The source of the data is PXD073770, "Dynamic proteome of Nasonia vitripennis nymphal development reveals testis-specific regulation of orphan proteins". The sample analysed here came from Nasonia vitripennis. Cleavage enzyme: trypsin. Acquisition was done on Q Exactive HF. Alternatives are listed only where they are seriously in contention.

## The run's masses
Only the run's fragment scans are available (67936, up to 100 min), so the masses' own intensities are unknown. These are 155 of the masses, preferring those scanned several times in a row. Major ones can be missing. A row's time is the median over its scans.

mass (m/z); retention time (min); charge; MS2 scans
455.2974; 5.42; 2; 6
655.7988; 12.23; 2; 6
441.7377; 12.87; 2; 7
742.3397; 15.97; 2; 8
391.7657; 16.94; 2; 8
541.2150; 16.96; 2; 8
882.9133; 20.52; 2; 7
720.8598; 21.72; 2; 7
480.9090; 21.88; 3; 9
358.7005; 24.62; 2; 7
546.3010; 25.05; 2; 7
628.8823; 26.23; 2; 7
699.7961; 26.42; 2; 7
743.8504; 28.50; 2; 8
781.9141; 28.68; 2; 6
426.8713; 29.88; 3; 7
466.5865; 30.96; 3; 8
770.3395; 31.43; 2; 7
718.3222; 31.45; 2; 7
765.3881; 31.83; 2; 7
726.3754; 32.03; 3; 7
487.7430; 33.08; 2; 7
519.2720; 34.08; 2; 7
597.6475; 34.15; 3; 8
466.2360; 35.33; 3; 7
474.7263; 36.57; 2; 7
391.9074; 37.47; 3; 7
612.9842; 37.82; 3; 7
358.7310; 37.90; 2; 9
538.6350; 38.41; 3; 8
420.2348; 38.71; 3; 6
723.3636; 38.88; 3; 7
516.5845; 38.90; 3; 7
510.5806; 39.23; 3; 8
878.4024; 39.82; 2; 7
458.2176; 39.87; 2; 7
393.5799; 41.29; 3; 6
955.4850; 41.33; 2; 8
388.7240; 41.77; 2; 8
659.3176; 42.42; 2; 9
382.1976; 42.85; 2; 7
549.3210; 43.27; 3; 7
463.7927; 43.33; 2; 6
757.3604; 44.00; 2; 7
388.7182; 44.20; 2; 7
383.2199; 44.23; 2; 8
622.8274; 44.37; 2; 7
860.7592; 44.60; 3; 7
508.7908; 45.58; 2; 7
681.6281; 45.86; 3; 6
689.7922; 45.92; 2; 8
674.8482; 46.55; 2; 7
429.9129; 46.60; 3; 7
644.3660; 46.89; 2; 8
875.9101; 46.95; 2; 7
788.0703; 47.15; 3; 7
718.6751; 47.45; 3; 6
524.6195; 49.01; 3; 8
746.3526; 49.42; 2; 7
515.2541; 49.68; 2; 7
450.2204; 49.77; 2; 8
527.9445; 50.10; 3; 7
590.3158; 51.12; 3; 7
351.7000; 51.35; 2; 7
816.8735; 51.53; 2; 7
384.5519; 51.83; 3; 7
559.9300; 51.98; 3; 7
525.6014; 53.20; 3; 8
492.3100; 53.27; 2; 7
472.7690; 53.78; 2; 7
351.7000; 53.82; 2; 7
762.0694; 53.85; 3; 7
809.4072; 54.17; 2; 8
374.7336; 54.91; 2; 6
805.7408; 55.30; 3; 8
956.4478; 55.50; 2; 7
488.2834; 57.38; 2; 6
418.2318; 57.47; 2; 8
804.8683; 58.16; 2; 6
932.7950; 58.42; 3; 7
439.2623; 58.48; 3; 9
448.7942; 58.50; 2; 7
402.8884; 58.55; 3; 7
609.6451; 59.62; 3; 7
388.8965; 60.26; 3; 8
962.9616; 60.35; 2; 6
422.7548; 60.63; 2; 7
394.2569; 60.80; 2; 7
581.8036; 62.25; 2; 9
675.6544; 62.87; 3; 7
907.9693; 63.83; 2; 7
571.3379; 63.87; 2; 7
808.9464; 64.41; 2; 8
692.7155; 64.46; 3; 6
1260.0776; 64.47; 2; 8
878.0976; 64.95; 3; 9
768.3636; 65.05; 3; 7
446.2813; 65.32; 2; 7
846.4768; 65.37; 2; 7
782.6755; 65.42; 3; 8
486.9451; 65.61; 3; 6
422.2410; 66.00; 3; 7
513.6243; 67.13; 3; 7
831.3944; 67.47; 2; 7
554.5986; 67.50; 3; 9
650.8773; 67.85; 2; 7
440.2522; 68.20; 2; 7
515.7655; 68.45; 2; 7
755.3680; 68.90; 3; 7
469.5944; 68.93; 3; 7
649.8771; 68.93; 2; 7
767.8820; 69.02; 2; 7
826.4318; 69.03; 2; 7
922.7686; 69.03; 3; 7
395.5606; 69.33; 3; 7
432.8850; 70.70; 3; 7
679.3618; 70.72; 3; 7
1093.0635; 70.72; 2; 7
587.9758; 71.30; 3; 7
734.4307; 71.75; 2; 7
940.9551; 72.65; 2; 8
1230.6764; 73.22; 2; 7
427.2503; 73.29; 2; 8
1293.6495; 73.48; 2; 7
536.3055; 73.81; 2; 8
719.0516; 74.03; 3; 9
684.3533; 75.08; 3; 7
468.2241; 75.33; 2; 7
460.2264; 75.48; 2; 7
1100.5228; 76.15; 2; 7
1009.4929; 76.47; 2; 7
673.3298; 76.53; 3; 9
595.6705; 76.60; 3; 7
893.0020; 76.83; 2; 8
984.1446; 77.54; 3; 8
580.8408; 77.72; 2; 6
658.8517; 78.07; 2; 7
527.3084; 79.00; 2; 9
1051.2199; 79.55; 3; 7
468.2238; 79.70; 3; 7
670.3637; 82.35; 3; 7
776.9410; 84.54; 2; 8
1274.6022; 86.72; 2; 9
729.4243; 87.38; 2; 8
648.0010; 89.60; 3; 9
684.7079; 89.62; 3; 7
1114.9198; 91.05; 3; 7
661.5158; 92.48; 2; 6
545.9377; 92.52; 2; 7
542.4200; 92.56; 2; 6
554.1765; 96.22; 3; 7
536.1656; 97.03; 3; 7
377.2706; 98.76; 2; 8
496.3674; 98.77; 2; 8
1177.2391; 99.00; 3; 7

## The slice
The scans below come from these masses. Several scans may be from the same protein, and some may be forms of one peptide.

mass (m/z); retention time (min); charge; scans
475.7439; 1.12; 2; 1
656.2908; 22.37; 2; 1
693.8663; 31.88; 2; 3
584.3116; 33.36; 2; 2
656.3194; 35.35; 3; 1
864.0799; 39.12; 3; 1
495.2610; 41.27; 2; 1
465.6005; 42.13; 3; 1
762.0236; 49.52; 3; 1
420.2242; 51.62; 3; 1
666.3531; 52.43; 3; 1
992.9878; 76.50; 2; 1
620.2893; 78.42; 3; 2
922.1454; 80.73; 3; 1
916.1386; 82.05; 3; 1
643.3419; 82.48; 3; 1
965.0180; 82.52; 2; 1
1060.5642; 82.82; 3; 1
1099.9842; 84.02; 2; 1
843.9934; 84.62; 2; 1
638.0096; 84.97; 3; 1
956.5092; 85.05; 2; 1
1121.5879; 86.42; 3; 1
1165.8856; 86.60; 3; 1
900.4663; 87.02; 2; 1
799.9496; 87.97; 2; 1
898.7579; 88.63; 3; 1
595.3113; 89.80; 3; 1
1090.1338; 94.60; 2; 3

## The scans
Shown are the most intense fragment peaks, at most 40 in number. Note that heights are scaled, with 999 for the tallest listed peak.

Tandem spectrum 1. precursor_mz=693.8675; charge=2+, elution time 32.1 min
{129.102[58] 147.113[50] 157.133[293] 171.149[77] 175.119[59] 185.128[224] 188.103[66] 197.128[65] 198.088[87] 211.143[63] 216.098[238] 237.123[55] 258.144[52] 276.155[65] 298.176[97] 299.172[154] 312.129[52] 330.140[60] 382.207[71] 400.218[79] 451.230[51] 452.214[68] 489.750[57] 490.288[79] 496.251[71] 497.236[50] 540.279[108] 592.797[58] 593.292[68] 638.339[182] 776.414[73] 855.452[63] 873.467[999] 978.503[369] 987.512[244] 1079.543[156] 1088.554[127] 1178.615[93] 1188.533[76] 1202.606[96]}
Peak identities:
y1 147.11
y2 276.16
y4 490.29
y7 776.41
y8 873.47
y9 987.51
y10 1088.55
y11 1202.61
b2 185.13
b3 299.17
b4 400.22
y1-H2O 129.10
y2-H2O 258.14
y8-H2O 855.45
y11-H2O^2+ 592.80
y11-NH3^2+ 593.29
b4-H2O 382.21
b5-H2O 496.25
b5-NH3 497.24
a2 157.13
int NT-CO 188.10
int NT-H2O 198.09
int NT 216.10
int NTN-H2O 312.13
int NTN 330.14
Plausible peptides:
* ALNTNPTNATIEK	99%

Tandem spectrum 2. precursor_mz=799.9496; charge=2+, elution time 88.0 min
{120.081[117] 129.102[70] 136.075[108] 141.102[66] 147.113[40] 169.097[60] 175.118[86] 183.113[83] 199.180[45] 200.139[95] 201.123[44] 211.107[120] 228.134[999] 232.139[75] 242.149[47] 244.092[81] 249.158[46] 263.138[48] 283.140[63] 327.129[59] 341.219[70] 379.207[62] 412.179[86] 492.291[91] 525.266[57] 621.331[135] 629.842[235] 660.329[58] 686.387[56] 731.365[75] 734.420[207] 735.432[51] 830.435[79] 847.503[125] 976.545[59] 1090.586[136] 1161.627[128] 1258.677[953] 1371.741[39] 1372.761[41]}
Peak identities:
y1 175.12
y2 232.14
y3 379.21
y4 492.29
y5 621.33
y6 734.42
y7 847.50
y8 976.55
y9 1090.59
y10 1161.63
y11 1258.68
y11^2+ 629.84
y12 1371.74
y12^2+ 686.39
b2 228.13
b3 341.22
b2-NH3 211.11
a2 200.14
int PA-CO 141.10
int PA 169.10
int NE 244.09
int PAN 283.14
int PANE 412.18
int PANEI 525.27
Imm-F 120.08
Plausible peptides:
* LNIPANEILELFGR	99%

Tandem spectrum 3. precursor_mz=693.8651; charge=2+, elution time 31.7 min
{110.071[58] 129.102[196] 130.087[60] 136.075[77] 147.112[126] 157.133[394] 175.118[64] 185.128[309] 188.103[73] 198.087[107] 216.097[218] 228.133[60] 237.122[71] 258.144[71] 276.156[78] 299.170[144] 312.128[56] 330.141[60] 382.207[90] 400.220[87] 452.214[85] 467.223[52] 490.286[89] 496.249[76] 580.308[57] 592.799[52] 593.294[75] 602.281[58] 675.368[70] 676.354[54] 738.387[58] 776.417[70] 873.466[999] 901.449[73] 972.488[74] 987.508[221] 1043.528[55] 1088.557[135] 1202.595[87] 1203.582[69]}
Same precursor as scan 1 and at about the same time. Recurring here: scan 1's y1, y2, y4, y7, y8, y9, y10 and y11.
Peak identities:
y1 147.11
y2 276.16
y4 490.29
y6 675.37
y7 776.42
y8 873.47
y9 987.51
y10 1088.56
y11 1202.60
b2 185.13
b3 299.17
b4 400.22
y1-H2O 129.10
y1-NH3 130.09
y2-H2O 258.14
y11-H2O^2+ 592.80
b4-H2O 382.21
b5-H2O 496.25
a2 157.13
int NT-CO 188.10
int NT-H2O 198.09
int NT 216.10
int LN 228.13
int NTN-H2O 312.13
int NTN 330.14
Plausible peptides:
* ALNTNPTNATIEK	99%
Probable co-eluting peptide: IAC(+57.02)AAYSHELPR (2+), giving y1 175.12, y6 738.39, y7 901.45, y8 972.49, y9 1043.53

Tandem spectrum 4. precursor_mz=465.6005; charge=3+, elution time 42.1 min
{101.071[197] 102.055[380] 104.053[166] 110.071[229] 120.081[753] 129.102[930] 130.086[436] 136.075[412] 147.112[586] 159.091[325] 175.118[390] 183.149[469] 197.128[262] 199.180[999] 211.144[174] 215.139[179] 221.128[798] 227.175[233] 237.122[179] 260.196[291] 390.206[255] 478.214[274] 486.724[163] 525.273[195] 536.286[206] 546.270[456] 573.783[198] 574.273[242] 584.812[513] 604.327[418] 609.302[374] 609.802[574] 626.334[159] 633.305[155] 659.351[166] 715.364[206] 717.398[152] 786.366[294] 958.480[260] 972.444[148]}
Peak identities:
y1 147.11
y2 260.20
y6 715.36
y8 958.48
y9^2+ 536.29
y10^2+ 584.81
b2 227.18
y1-H2O 129.10
y1-NH3 130.09
a2 199.18
Imm-E 102.06
Plausible peptides:
* IIPLDKDNPELK	99%

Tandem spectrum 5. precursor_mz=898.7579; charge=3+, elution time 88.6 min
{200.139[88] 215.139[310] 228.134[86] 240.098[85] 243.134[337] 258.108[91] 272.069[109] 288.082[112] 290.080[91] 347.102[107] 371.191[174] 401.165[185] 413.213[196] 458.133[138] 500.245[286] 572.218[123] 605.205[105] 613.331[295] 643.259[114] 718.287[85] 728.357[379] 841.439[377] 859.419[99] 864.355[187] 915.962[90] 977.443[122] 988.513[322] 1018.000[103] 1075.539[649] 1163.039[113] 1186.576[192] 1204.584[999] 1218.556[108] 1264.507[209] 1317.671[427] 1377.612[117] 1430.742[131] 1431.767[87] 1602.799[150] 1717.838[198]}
Peak identities:
y3 413.21
y4 500.25
y5 613.33
y6 728.36
y7 841.44
y8 988.51
y9 1075.54
y10 1204.58
y11 1317.67
y12 1430.74
y14 1602.80
y15 1717.84
y15^2+ 859.42
y16^2+ 915.96
y18^2+ 1018.00
b2 243.13
b3 371.19
b7 864.36
b8 977.44
b11 1264.51
b12 1377.61
y10-H2O 1186.58
a2 215.14
int EQ-H2O 240.10
int EQ 258.11
int C(+57.02)E-H2O 272.07
int DGD 288.08
int C(+57.02)E 290.08
int C(+57.02)EG 347.10
int IDGD 401.17
Plausible peptides:
* IEQC(+57.02)EGFIDGDLIESFLDLSHEK	99%

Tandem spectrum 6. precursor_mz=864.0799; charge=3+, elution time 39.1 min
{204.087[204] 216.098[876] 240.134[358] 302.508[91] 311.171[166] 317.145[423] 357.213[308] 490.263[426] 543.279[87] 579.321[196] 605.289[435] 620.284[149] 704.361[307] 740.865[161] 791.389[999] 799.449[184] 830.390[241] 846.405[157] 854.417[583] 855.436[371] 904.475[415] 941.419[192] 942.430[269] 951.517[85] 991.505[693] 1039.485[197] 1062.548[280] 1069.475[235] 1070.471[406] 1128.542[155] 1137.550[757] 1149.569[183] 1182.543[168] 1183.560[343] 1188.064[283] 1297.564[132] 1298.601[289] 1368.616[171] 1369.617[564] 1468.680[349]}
Peak identities:
y5 490.26
y6 605.29
y7 704.36
y8 791.39
y9 904.48
y10 991.51
y11 1062.55
y12 1149.57
y20^2+ 1039.49
y22^2+ 1137.55
y23^2+ 1188.06
b2 216.10
b3 317.15
y22-H2O^2+ 1128.54
int PVN 311.17
int IDK 357.21
Plausible peptides:
* SQTPVNIDKDNDNSASLSVDGSQAK	99%

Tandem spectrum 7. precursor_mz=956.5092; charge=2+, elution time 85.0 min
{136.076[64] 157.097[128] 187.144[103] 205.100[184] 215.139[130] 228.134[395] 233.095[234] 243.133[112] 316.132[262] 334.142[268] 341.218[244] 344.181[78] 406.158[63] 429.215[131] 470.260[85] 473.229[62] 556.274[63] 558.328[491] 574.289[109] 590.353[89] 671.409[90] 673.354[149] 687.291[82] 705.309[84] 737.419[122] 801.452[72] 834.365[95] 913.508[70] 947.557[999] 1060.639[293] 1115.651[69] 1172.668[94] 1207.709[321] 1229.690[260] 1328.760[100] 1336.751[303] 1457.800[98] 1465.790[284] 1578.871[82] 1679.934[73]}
Peak identities:
y5 590.35
y6 737.42
y8 947.56
y9 1060.64
y10 1207.71
y11 1336.75
y12 1465.79
y13 1578.87
y14 1679.93
b2 233.10
b3 334.14
b6 705.31
b3-H2O 316.13
b4-H2O 429.22
b7-H2O 834.37
a2 205.10
int TL-CO 187.14
int TL 215.14
int LE 243.13
int TLE 344.18
int EEF 406.16
int PIFSE 574.29
int PIFSEV 673.35
Plausible peptides:
* TMTLEEFLPIFSEVKK	99%
Probable co-eluting peptide: LNIIEVGGPSFLLPSVQK (2+), giving b2 228.13, b3 341.22, y5 558.33, y6 671.41, y10 1115.65, y11 1172.67, y12 1229.69, y13 1328.76, y14 1457.80

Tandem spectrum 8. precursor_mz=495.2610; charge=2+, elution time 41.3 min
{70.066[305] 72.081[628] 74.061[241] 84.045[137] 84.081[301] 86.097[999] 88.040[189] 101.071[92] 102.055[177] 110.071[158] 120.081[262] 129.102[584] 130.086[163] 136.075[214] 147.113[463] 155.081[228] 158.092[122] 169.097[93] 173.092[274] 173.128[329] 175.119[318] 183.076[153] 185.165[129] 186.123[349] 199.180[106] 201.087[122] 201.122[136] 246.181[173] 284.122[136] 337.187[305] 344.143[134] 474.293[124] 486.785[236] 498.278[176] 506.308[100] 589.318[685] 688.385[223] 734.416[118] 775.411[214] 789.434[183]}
Peak identities:
y1 147.11
y2 246.18
y4 474.29
y5 589.32
y6 688.39
y7 789.43
b2 201.09
y1-H2O 129.10
y1-NH3 130.09
b2-H2O 183.08
b3-H2O 284.12
a1 102.06
a2 173.09
int TV-CO 173.13
int TV 201.12
int DDL 344.14
Imm-V 72.08
Imm-T 74.06
Imm-E-H2O 84.05
Imm-K-NH3 84.08
Imm-L/I 86.10
Imm-D 88.04
Plausible peptides:
* EATVDDLVK	99%

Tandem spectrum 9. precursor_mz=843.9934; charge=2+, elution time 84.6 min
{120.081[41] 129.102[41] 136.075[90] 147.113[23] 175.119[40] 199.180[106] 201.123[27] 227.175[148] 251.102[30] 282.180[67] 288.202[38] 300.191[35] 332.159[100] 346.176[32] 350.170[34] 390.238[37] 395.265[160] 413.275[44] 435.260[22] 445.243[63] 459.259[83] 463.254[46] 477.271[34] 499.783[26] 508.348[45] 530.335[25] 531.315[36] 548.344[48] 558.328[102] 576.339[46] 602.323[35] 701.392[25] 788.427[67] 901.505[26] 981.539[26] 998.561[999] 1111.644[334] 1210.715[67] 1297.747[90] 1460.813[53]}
Peak identities:
y1 175.12
y2 288.20
y5 602.32
y6 701.39
y7 788.43
y8 901.51
y9 998.56
y9^2+ 499.78
y10 1111.64
y11 1210.72
y12 1297.75
y13 1460.81
b2 227.18
b3 390.24
b4 477.27
b5 576.34
y9-NH3 981.54
b4-H2O 459.26
b5-H2O 558.33
a2 199.18
a5 548.34
int IS 201.12
int YS 251.10
int SVL-H2O 282.18
int SVL 300.19
int YSV-H2O 332.16
int YSV 350.17
int LYSV 463.25
Imm-Y 136.08
Plausible peptides:
* LLYSVLPISVANELR	99%

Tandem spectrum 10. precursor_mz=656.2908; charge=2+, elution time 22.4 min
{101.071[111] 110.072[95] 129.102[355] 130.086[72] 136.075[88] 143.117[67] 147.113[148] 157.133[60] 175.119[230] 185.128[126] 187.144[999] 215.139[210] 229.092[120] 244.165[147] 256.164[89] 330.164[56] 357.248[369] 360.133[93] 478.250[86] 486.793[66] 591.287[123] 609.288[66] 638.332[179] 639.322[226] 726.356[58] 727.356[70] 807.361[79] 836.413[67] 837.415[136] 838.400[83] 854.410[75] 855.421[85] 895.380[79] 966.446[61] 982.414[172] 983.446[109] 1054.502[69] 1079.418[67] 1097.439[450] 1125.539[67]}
Peak identities:
y1 147.11
y4 478.25
y5 609.29
y8 895.38
y9 982.41
y10 1097.44
b2 215.14
b3 330.16
y1-H2O 129.10
y1-NH3 130.09
a2 187.14
Plausible peptides:
* TLDSGNDMTTEK	99%

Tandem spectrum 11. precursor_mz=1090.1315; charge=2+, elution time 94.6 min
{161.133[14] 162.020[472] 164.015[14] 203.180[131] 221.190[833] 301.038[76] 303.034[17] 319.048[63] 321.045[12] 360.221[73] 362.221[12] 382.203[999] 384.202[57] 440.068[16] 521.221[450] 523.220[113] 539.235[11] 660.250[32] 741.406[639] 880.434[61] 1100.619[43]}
Peak identities: none
Plausible peptides: unknown

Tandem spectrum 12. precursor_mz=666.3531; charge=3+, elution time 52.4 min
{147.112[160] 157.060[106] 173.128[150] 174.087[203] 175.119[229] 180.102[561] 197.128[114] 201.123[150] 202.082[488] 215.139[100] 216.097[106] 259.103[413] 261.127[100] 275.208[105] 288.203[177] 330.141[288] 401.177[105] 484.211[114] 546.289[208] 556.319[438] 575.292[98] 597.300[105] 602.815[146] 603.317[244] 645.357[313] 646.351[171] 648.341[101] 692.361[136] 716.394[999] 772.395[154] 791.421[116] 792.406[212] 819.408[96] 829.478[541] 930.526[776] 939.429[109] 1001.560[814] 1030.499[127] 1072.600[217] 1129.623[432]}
Peak identities:
y1 175.12
y5 556.32
y7 772.40
y12^2+ 646.35
Plausible peptides:
* KEGDYLIVGLHTDPAVNR	60%
Probable co-eluting peptide: NSGAATIAVEELR (2+), giving b2 202.08, b3 259.10, y2 288.20, b4 330.14, b5 401.18, y4 546.29, y5 645.36, y6 716.39, y7 829.48, y8 930.53, y9 1001.56, y10 1072.60, y11 1129.62

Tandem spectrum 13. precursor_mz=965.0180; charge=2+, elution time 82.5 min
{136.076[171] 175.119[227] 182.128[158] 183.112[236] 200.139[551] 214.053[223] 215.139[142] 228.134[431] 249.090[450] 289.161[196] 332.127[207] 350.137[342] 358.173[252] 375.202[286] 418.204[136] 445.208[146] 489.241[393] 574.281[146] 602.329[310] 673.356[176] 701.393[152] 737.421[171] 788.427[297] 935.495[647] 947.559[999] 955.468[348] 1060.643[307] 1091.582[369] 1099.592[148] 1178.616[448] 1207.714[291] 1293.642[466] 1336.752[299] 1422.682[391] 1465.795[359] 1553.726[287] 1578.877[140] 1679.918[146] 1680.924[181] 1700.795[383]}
Peak identities:
y6 737.42
y8 947.56
y9 1060.64
y10 1207.71
y11 1336.75
y12 1465.80
y13 1578.88
y14 1679.92
b2 249.09
b3 350.14
b3-H2O 332.13
b4-H2O 445.21
int PIFSEV 673.36
y14 M+1 1680.92
Plausible peptides:
* TM(+15.99)TLEEFLPIFSEVKK via the M+1 peak	99%

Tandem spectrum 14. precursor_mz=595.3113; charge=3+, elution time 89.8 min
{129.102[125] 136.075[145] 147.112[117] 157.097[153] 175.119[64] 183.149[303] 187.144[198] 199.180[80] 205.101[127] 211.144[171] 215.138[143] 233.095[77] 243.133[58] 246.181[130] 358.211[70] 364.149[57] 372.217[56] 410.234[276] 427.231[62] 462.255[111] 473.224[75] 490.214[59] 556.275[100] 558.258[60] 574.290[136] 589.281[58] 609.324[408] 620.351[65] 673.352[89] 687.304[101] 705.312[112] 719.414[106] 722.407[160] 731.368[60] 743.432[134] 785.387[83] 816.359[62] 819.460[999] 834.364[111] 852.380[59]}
Against scan 7, this peptide measures about 128.09 Da lighter. Recurring here: that scan's b2 and b6. Shifted by that mass: scan 7's y5 to 462.26 (y4 here), y6 to 609.32 (y5 here), y8 to 819.46 (y7 here).
Peak identities:
y1 147.11
y2 246.18
y4 462.26
y5 609.32
y6 722.41
y7 819.46
y7^2+ 410.23
b2 233.10
b6 705.31
b7 852.38
y1-H2O 129.10
b5-H2O 558.26
b6-H2O 687.30
b7-H2O 834.36
a2 205.10
int LP-CO 183.15
int TL-CO 187.14
int LP 211.14
int TL 215.14
int LE 243.13
int FLP 358.21
int FSE 364.15
int TLEE 473.22
int PIFSE 574.29
int PIFSEV 673.35
Plausible peptides:
* TMTLEEFLPIFSEVK	99%

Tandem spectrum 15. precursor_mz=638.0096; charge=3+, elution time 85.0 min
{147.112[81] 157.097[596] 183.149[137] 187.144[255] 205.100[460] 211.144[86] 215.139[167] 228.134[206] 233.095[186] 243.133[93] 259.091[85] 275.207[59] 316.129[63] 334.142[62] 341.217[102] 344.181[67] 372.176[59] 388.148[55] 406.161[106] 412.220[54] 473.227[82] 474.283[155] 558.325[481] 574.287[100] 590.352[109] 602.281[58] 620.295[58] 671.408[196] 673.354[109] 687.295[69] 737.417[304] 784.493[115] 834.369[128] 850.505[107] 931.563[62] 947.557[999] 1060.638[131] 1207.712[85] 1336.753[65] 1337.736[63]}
Same neutral mass as scan 7, at another charge and at about the same time. Shared peaks include that scan's b2, b3, y5, y6, y8, y9, y10 and y11.
Peak identities:
y1 147.11
y2 275.21
y5 590.35
y6 737.42
y7 850.51
y8 947.56
y8^2+ 474.28
y9 1060.64
y10 1207.71
y11 1336.75
b2 233.10
b3 334.14
b3-H2O 316.13
b6-H2O 687.30
b7-H2O 834.37
a2 205.10
int LP-CO 183.15
int TL-CO 187.14
int LP 211.14
int TL 215.14
int LE 243.13
int EE 259.09
int TLE 344.18
int LEE 372.18
int EEF-H2O 388.15
int EEF 406.16
int TLEE 473.23
int PIFSE 574.29
int PIFSEV 673.35
Plausible peptides:
* TMTLEEFLPIFSEVKK	99%
Probable co-eluting peptide: LNIIEVGGPSFLLPSVQK (3+), giving b2 228.13, b3 341.22, y5 558.33, y6 671.41, y7 784.49, y8 931.56

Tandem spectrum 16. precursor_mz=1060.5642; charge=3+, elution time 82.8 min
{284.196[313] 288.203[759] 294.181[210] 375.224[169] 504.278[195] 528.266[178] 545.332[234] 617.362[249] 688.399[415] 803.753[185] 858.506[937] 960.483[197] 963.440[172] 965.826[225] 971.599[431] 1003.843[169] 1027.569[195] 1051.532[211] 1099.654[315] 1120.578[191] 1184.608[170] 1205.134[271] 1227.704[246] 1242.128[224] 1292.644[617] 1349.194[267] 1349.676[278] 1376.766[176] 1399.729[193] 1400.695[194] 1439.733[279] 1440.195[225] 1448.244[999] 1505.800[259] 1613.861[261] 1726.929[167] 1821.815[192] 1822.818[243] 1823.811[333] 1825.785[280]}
Peak identities: none
Plausible peptides: no reliable match

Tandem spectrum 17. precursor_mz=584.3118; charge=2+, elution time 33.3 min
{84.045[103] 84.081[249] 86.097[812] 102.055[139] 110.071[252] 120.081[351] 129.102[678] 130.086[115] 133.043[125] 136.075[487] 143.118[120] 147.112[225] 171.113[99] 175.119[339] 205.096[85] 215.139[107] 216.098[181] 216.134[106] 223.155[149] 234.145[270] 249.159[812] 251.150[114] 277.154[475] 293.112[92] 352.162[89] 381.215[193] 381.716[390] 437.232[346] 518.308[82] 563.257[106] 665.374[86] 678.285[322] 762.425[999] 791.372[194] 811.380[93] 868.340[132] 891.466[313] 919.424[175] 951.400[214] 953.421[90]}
Peak identities:
y1 175.12
y4 518.31
y5 665.37
y6 762.43
y6^2+ 381.72
y7 891.47
b2 277.15
y7-H2O^2+ 437.23
a2 249.16
int TN 216.10
int YE 293.11
Imm-E-H2O 84.05
Imm-K-NH3 84.08
Imm-L/I 86.10
Imm-E 102.06
Imm-F 120.08
Imm-Y 136.08
Plausible peptides:
* LYEPFTNKR	99%

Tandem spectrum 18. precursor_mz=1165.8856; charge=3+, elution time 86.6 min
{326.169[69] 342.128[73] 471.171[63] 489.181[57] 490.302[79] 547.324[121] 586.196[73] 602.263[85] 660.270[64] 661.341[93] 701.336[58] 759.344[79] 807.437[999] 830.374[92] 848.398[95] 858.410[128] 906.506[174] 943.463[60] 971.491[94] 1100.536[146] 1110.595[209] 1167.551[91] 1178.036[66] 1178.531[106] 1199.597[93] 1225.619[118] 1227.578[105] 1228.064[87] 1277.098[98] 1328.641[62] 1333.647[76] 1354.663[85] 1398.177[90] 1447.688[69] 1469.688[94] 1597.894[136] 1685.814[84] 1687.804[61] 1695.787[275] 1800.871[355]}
Peak identities:
y4 490.30
y5 547.32
y7 807.44
y8 906.51
y10 1110.60
y11 1225.62
y12 1354.66
y13 1469.69
y15 1695.79
y15^2+ 848.40
y20^2+ 1178.04
y21^2+ 1227.58
y22^2+ 1277.10
y23^2+ 1333.65
y24^2+ 1398.18
y25^2+ 1447.69
b5 602.26
b6 701.34
b7 830.37
b8 943.46
b14 1685.81
b15 1800.87
b3-H2O 326.17
int DPE 342.13
int PEDE 471.17
int TEEE 489.18
int PEDED 586.20
y20^2+ M+1 1178.53
Plausible peptides:
* LTEEEVEIVVRDC(+57.02)LDPEDEDGFVPYGPFVK	99%

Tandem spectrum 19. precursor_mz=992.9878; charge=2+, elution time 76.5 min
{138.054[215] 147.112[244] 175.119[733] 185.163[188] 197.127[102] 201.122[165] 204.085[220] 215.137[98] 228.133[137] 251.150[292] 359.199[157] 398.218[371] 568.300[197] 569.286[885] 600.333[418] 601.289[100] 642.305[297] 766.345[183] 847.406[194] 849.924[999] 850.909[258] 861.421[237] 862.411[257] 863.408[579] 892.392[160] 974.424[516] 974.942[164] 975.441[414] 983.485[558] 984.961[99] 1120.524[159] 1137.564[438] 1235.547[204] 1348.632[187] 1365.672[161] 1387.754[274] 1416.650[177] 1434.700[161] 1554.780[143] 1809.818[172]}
Peak identities: none
Plausible peptides: no confident match

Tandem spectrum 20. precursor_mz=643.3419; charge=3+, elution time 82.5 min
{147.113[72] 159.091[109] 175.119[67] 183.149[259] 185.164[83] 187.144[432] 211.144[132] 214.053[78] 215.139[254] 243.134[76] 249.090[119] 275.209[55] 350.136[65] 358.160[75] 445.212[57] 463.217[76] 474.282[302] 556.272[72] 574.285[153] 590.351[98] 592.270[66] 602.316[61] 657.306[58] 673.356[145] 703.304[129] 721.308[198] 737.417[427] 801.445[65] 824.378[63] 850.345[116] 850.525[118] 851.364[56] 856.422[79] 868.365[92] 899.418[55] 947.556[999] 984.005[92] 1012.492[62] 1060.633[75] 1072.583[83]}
Against scan 15, the neutral mass is about 16.00 Da heavier. Shared peaks include that scan's y1, y2, y5, y6, y8, y8^2+ and y9. Moved by the same mass: scan 15's b2 to 249.09, b3 to 350.14.
Peak identities:
y1 147.11
y2 275.21
y5 590.35
y6 737.42
y8 947.56
y8^2+ 474.28
y9 1060.63
b2 249.09
b3 350.14
b4 463.22
b5 592.27
b6 721.31
b7 868.37
b4-H2O 445.21
b6-CH4SO 657.31
b6-H2O 703.30
int LP-CO 183.15
int TL-CO 187.14
int LP 211.14
int TL 215.14
int LE 243.13
int PIFSE 574.29
int PIFSEV 673.36
Plausible peptides:
* TM(+15.99)TLEEFLPIFSEVKK	99%

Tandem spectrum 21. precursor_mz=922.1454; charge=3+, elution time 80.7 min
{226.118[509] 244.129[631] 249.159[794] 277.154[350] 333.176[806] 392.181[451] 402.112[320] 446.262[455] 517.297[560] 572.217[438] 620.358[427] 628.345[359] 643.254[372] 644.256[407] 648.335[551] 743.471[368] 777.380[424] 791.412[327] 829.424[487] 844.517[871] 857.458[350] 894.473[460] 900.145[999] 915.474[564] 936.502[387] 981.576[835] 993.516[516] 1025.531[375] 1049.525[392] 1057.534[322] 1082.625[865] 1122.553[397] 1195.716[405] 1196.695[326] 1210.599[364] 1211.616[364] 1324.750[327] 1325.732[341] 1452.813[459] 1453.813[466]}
Peak identities:
y3 333.18
y4 446.26
y5 517.30
y7 743.47
y8 844.52
y9 981.58
y10 1082.63
y11 1195.72
y12 1324.75
y14 1452.81
y20^2+ 1057.53
b2 277.15
b3 392.18
b5 648.34
b6 777.38
a2 249.16
precursor-NH3^3+ 915.47
int DK 244.13
y14 M+1 1453.81
Plausible peptides:
* LYDKQENGTM(+15.99)LGAELTHTLLALGEK via the M+3 peak	85%
* LYDKQEN(+0.98)GTM(+15.99)LGAELTHTLLALGEK via the M+2 peak	15%
Either deamidation, or the instrument picked a heavier isotope.

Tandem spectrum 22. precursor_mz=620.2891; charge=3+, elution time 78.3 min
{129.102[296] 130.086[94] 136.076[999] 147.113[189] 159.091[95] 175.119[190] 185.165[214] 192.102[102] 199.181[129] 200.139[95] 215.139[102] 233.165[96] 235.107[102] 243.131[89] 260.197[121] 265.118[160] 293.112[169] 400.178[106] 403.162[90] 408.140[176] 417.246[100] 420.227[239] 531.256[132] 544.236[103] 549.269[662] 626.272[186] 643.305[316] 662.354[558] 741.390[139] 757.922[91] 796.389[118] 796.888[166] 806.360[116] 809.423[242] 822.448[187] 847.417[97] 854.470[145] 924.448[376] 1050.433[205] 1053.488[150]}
Peak identities:
y1 147.11
y2 260.20
y3 420.23
y4 549.27
y5 662.35
y6 809.42
y7 924.45
y8 1053.49
b5 544.24
b6 643.31
b7 806.36
b9 1050.43
y1-H2O 129.10
y1-NH3 130.09
y4-H2O 531.26
b4-H2O^2+ 235.11
b6-NH3 626.27
int IE-CO 215.14
int IE 243.13
int YE-CO 265.12
int YE 293.11
int IEC(+57.02) 403.16
int YED 408.14
Imm-Y 136.08
Plausible peptides:
* DKDQGVYEDFIEC(+57.02)LK	99%

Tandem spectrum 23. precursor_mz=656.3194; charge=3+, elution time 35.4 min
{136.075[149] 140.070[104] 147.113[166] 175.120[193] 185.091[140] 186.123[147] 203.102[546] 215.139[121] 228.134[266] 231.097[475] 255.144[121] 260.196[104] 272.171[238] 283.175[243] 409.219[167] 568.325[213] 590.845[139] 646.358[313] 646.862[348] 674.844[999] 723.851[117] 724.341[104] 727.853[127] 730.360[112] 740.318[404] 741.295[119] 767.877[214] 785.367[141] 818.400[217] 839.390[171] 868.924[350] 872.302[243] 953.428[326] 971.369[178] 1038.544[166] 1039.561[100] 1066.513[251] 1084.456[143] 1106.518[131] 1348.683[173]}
Peak identities:
y1 175.12
y3 409.22
y6 740.32
y7 839.39
y8 953.43
y9 1066.51
y12 1348.68
y12^2+ 674.84
y14^2+ 767.88
y15^2+ 818.40
y16^2+ 868.92
b2 231.10
y13-H2O^2+ 730.36
a2 203.10
int GK 186.12
int IN 228.13
int PGK 283.18
Imm-Y 136.08
Plausible peptides:
* TETTGEPGKINVSEDAYR	99%

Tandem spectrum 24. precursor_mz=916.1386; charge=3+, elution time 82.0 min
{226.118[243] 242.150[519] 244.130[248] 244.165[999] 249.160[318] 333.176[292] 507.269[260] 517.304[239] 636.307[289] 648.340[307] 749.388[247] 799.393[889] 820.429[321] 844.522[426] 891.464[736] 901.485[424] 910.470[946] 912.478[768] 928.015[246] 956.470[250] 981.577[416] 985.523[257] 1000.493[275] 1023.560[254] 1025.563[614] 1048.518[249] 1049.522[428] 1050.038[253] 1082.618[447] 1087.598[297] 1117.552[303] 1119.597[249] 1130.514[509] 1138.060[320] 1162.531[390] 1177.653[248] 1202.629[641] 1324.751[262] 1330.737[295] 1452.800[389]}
Peak identities:
y3 333.18
y5 517.30
y8 844.52
y9 981.58
y10 1082.62
y12 1324.75
y14 1452.80
y18^2+ 928.02
y19^2+ 985.52
y20^2+ 1050.04
b5 648.34
a2 249.16
precursor-NH3^3+ 910.47
int LGA 242.15
Plausible peptides:
* LYDKQEN(+0.98)GTMLGAELTHTLLALGEK	90%

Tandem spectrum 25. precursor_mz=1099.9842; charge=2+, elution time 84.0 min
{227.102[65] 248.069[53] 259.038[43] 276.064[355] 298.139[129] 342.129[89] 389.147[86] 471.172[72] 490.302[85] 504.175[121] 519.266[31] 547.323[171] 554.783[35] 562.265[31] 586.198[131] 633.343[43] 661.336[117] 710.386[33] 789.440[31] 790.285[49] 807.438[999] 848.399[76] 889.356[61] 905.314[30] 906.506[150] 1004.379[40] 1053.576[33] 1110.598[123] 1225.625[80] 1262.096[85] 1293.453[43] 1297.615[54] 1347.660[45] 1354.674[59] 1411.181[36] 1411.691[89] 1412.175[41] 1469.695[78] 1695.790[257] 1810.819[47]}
Compared with scan 18, this peptide measures about 1296.68 Da lighter. Shared peaks include scan 18's y7, y8, y10, y11, y12, y13, y15 and y15^2+.
Peak identities:
y4 490.30
y5 547.32
y6 710.39
y7 807.44
y8 906.51
y9 1053.58
y10 1110.60
y11 1225.63
y12 1354.67
y13 1469.70
y15 1695.79
y15^2+ 848.40
y16 1810.82
b2 276.06
b3 389.15
b4 504.18
b11 1293.45
a2 248.07
int PE 227.10
int DPE 342.13
int PEDE 471.17
int PYGPF 562.27
int PEDED 586.20
int PYGPFV 661.34
Plausible peptides:
* DC(+57.02)LDPEDEDGFVPYGPFVK	99%

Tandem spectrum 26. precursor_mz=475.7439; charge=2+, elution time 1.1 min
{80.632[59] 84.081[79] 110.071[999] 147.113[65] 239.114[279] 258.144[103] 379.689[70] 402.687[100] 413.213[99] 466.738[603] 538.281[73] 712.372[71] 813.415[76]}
Peak identities:
y1 147.11
y3 413.21
y6 712.37
y7 813.42
b2 239.11
b7^2+ 402.69
y2-H2O 258.14
precursor-H2O^2+ 466.74
Imm-K-NH3 84.08
Imm-H 110.07
Plausible peptides:
* HTNGKHEK	99%

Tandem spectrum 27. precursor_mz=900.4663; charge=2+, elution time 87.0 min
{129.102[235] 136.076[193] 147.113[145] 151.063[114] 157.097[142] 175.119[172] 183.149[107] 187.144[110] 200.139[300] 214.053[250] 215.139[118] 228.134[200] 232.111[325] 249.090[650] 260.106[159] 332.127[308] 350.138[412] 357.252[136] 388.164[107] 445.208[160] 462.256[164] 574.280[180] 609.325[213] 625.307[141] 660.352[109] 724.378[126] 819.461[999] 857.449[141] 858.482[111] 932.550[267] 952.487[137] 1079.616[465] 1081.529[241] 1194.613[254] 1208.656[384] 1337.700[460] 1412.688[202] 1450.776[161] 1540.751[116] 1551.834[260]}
Relative to scan 14, the neutral mass is about 16.01 Da heavier. Shared peaks include that scan's y1, y4, y5 and y7.
Peak identities:
y1 147.11
y4 462.26
y5 609.33
y7 819.46
y8 932.55
y9 1079.62
y10 1208.66
y11 1337.70
y12 1450.78
y13 1551.83
b2 249.09
b3 350.14
y1-H2O 129.10
y11-H2O^2+ 660.35
b3-H2O 332.13
b4-H2O 445.21
int TL-CO 187.14
int TL 215.14
Plausible peptides:
* TM(+15.99)TLEEFLPIFSEVK	90%

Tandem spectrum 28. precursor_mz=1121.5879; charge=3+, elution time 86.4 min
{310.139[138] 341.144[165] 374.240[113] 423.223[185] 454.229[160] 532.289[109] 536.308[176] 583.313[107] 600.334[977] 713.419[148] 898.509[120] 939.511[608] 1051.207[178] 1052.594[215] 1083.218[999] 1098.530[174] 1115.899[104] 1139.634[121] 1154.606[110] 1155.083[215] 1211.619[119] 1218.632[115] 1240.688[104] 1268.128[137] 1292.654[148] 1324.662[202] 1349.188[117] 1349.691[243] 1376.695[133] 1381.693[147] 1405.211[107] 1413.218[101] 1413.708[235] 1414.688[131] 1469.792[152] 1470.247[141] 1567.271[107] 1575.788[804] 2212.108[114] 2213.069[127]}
Peak identities: none
Plausible peptides: not identified

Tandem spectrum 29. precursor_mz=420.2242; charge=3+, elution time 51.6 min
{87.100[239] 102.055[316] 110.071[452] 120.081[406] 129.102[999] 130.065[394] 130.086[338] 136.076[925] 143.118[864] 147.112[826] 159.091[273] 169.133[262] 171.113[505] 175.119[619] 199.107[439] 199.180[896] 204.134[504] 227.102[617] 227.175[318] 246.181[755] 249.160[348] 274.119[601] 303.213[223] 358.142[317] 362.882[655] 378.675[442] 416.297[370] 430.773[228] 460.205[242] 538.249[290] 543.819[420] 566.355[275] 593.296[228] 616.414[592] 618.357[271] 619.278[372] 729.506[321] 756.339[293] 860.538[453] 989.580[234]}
Peak identities:
y1 147.11
y2 204.13
y5 619.28
y6 756.34
y6^2+ 378.68
y7^2+ 460.21
b2 227.18
y1-H2O 129.10
y1-NH3 130.09
a2 199.18
Imm-H 110.07
Imm-Y 136.08
Imm-W 159.09
Plausible peptides:
* ILLYHWNDGK	99%
Probable co-eluting peptide: VAPEMISIIKR (3+), giving b2 171.11, y1 175.12, y2 303.21, y3 416.30, y5 616.41, y7 860.54, y8 989.58

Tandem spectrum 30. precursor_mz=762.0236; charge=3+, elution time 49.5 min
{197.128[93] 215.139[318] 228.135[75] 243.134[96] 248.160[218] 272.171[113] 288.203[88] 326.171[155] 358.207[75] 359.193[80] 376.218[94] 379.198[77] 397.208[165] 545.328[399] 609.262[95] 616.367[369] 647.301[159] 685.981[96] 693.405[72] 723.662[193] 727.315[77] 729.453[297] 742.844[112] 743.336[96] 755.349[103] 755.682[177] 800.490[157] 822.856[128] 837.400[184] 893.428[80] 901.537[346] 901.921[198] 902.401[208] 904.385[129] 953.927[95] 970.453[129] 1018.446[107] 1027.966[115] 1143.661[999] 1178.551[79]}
Peak identities: none
Plausible peptides: unidentified

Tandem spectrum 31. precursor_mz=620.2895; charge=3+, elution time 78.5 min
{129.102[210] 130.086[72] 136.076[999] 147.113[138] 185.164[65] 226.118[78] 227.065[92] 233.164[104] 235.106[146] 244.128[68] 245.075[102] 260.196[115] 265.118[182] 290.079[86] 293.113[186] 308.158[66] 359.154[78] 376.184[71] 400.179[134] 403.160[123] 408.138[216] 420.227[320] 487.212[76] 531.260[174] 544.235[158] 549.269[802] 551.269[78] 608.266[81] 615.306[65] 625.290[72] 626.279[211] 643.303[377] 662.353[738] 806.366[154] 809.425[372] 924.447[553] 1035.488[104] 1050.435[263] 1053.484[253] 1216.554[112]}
The same precursor as scan 22 and at about the same time. The peaks in common include that scan's y1, y2, y3, y4, y5, y6, y7 and y8.
Peak identities:
y1 147.11
y2 260.20
y3 420.23
y4 549.27
y5 662.35
y6 809.43
y7 924.45
y8 1053.48
y9 1216.55
b2 244.13
b3 359.15
b4 487.21
b5 544.24
b6 643.30
b7 806.37
b9 1050.44
y1-H2O 129.10
y1-NH3 130.09
y4-H2O 531.26
y8-H2O 1035.49
b2-H2O 226.12
b4-H2O^2+ 235.11
b6-H2O 625.29
b6-NH3 626.28
a6 615.31
int ED-H2O 227.07
int ED 245.08
int YE-CO 265.12
int EC(+57.02) 290.08
int YE 293.11
int DFI 376.18
int DQGV 400.18
int IEC(+57.02) 403.16
int YED 408.14
Imm-Y 136.08
Plausible peptides:
* DKDQGVYEDFIEC(+57.02)LK	99%

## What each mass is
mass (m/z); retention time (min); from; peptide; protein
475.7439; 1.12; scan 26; HTNGKHEK; Proteasome alpha-type subunits domain-containing protein (A0A7M7Q4Q0)
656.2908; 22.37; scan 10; TLDSGNDMTTEK; ethanolamine-phosphate cytidylyltransferase (A0A7M7G492)
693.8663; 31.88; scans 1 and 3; ALNTNPTNATIEK; Myosin light chain alkali (A0A7M7G1X6)
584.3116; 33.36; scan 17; LYEPFTNKR; Proteasome alpha-type subunits domain-containing protein (A0A7M7Q4Q0)
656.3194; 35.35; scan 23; TETTGEPGKINVSEDAYR; Guanylate cyclase soluble subunit beta-1 (A0A7M7GCU5)
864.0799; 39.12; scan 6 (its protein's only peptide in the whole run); SQTPVNIDKDNDNSASLSVDGSQAK; DnaJ homolog subfamily C member 21 (A0A7M7M2A6) (rests on one peptide)
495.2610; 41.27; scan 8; EATVDDLVK; DNA damage-binding protein 1 (A0A7M7LMT6)
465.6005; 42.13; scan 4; IIPLDKDNPELK; DNA damage-binding protein 1 (A0A7M7LMT6)
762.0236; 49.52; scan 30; no label; -
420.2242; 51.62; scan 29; ILLYHWNDGK; DNA damage-binding protein 1 (A0A7M7LMT6)
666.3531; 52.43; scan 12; KEGDYLIVGLHTDPAVNR (uncertain); ethanolamine-phosphate cytidylyltransferase (A0A7M7G492), if the peptide is right
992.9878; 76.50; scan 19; no label; -
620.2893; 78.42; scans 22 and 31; DKDQGVYEDFIEC(+57.02)LK; Myosin light chain alkali (A0A7M7G1X6)
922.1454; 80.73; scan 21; LYDKQENGTM(+15.99)LGAELTHTLLALGEK via the M+3 peak; Myosin light chain alkali (A0A7M7G1X6)
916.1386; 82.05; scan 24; LYDKQEN(+0.98)GTMLGAELTHTLLALGEK; Myosin light chain alkali (A0A7M7G1X6)
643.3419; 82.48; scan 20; TM(+15.99)TLEEFLPIFSEVKK; Myosin light chain alkali (A0A7M7G1X6)
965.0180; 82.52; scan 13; TM(+15.99)TLEEFLPIFSEVKK via the M+1 peak; Myosin light chain alkali (A0A7M7G1X6)
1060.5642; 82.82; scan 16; no label; -
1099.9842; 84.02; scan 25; DC(+57.02)LDPEDEDGFVPYGPFVK; Myosin light chain alkali (A0A7M7G1X6)
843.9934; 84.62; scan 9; LLYSVLPISVANELR; Guanylate cyclase soluble subunit beta-1 (A0A7M7GCU5)
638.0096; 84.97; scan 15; TMTLEEFLPIFSEVKK; Myosin light chain alkali (A0A7M7G1X6)
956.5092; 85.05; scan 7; TMTLEEFLPIFSEVKK; Myosin light chain alkali (A0A7M7G1X6)
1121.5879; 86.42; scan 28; no label; -
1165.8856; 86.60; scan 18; LTEEEVEIVVRDC(+57.02)LDPEDEDGFVPYGPFVK; Myosin light chain alkali (A0A7M7G1X6)
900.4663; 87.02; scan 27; TM(+15.99)TLEEFLPIFSEVK; Myosin light chain alkali (A0A7M7G1X6)
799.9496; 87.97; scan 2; LNIPANEILELFGR; Guanylate cyclase soluble subunit beta-1 (A0A7M7GCU5)
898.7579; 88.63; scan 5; IEQC(+57.02)EGFIDGDLIESFLDLSHEK; DNA damage-binding protein 1 (A0A7M7LMT6)
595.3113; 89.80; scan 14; TMTLEEFLPIFSEVK; Myosin light chain alkali (A0A7M7G1X6)
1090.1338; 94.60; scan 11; no label; -

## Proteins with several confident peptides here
- Scans 1, 3, 7, 13, 14, 15, 18, 20, 21, 22, 24, 25, 27 and 31: 7 peptides of Myosin light chain alkali (100115460, A0A7M7G1X6). These scans cover residues 38-50 and 61-146 of its 150 residues.
- Scans 2, 9 and 23: 3 peptides of Guanylate cyclase soluble subunit beta-1 (A0A7M7GCU5). These scans cover residues 59-72, 383-397 and 544-561 of its 602 residues.
- Scans 4, 5, 8 and 29: 4 peptides of DNA damage-binding protein 1 (A0A7M7LMT6). These scans cover residues 145-156, 848-857, 1082-1104 and 1123-1131 of its 1140 residues.
- Scans 17 and 26: 2 peptides of Proteasome alpha-type subunits domain-containing protein (A0A7M7Q4Q0). These scans cover residues 135-143 and 296-303 of its 331 residues.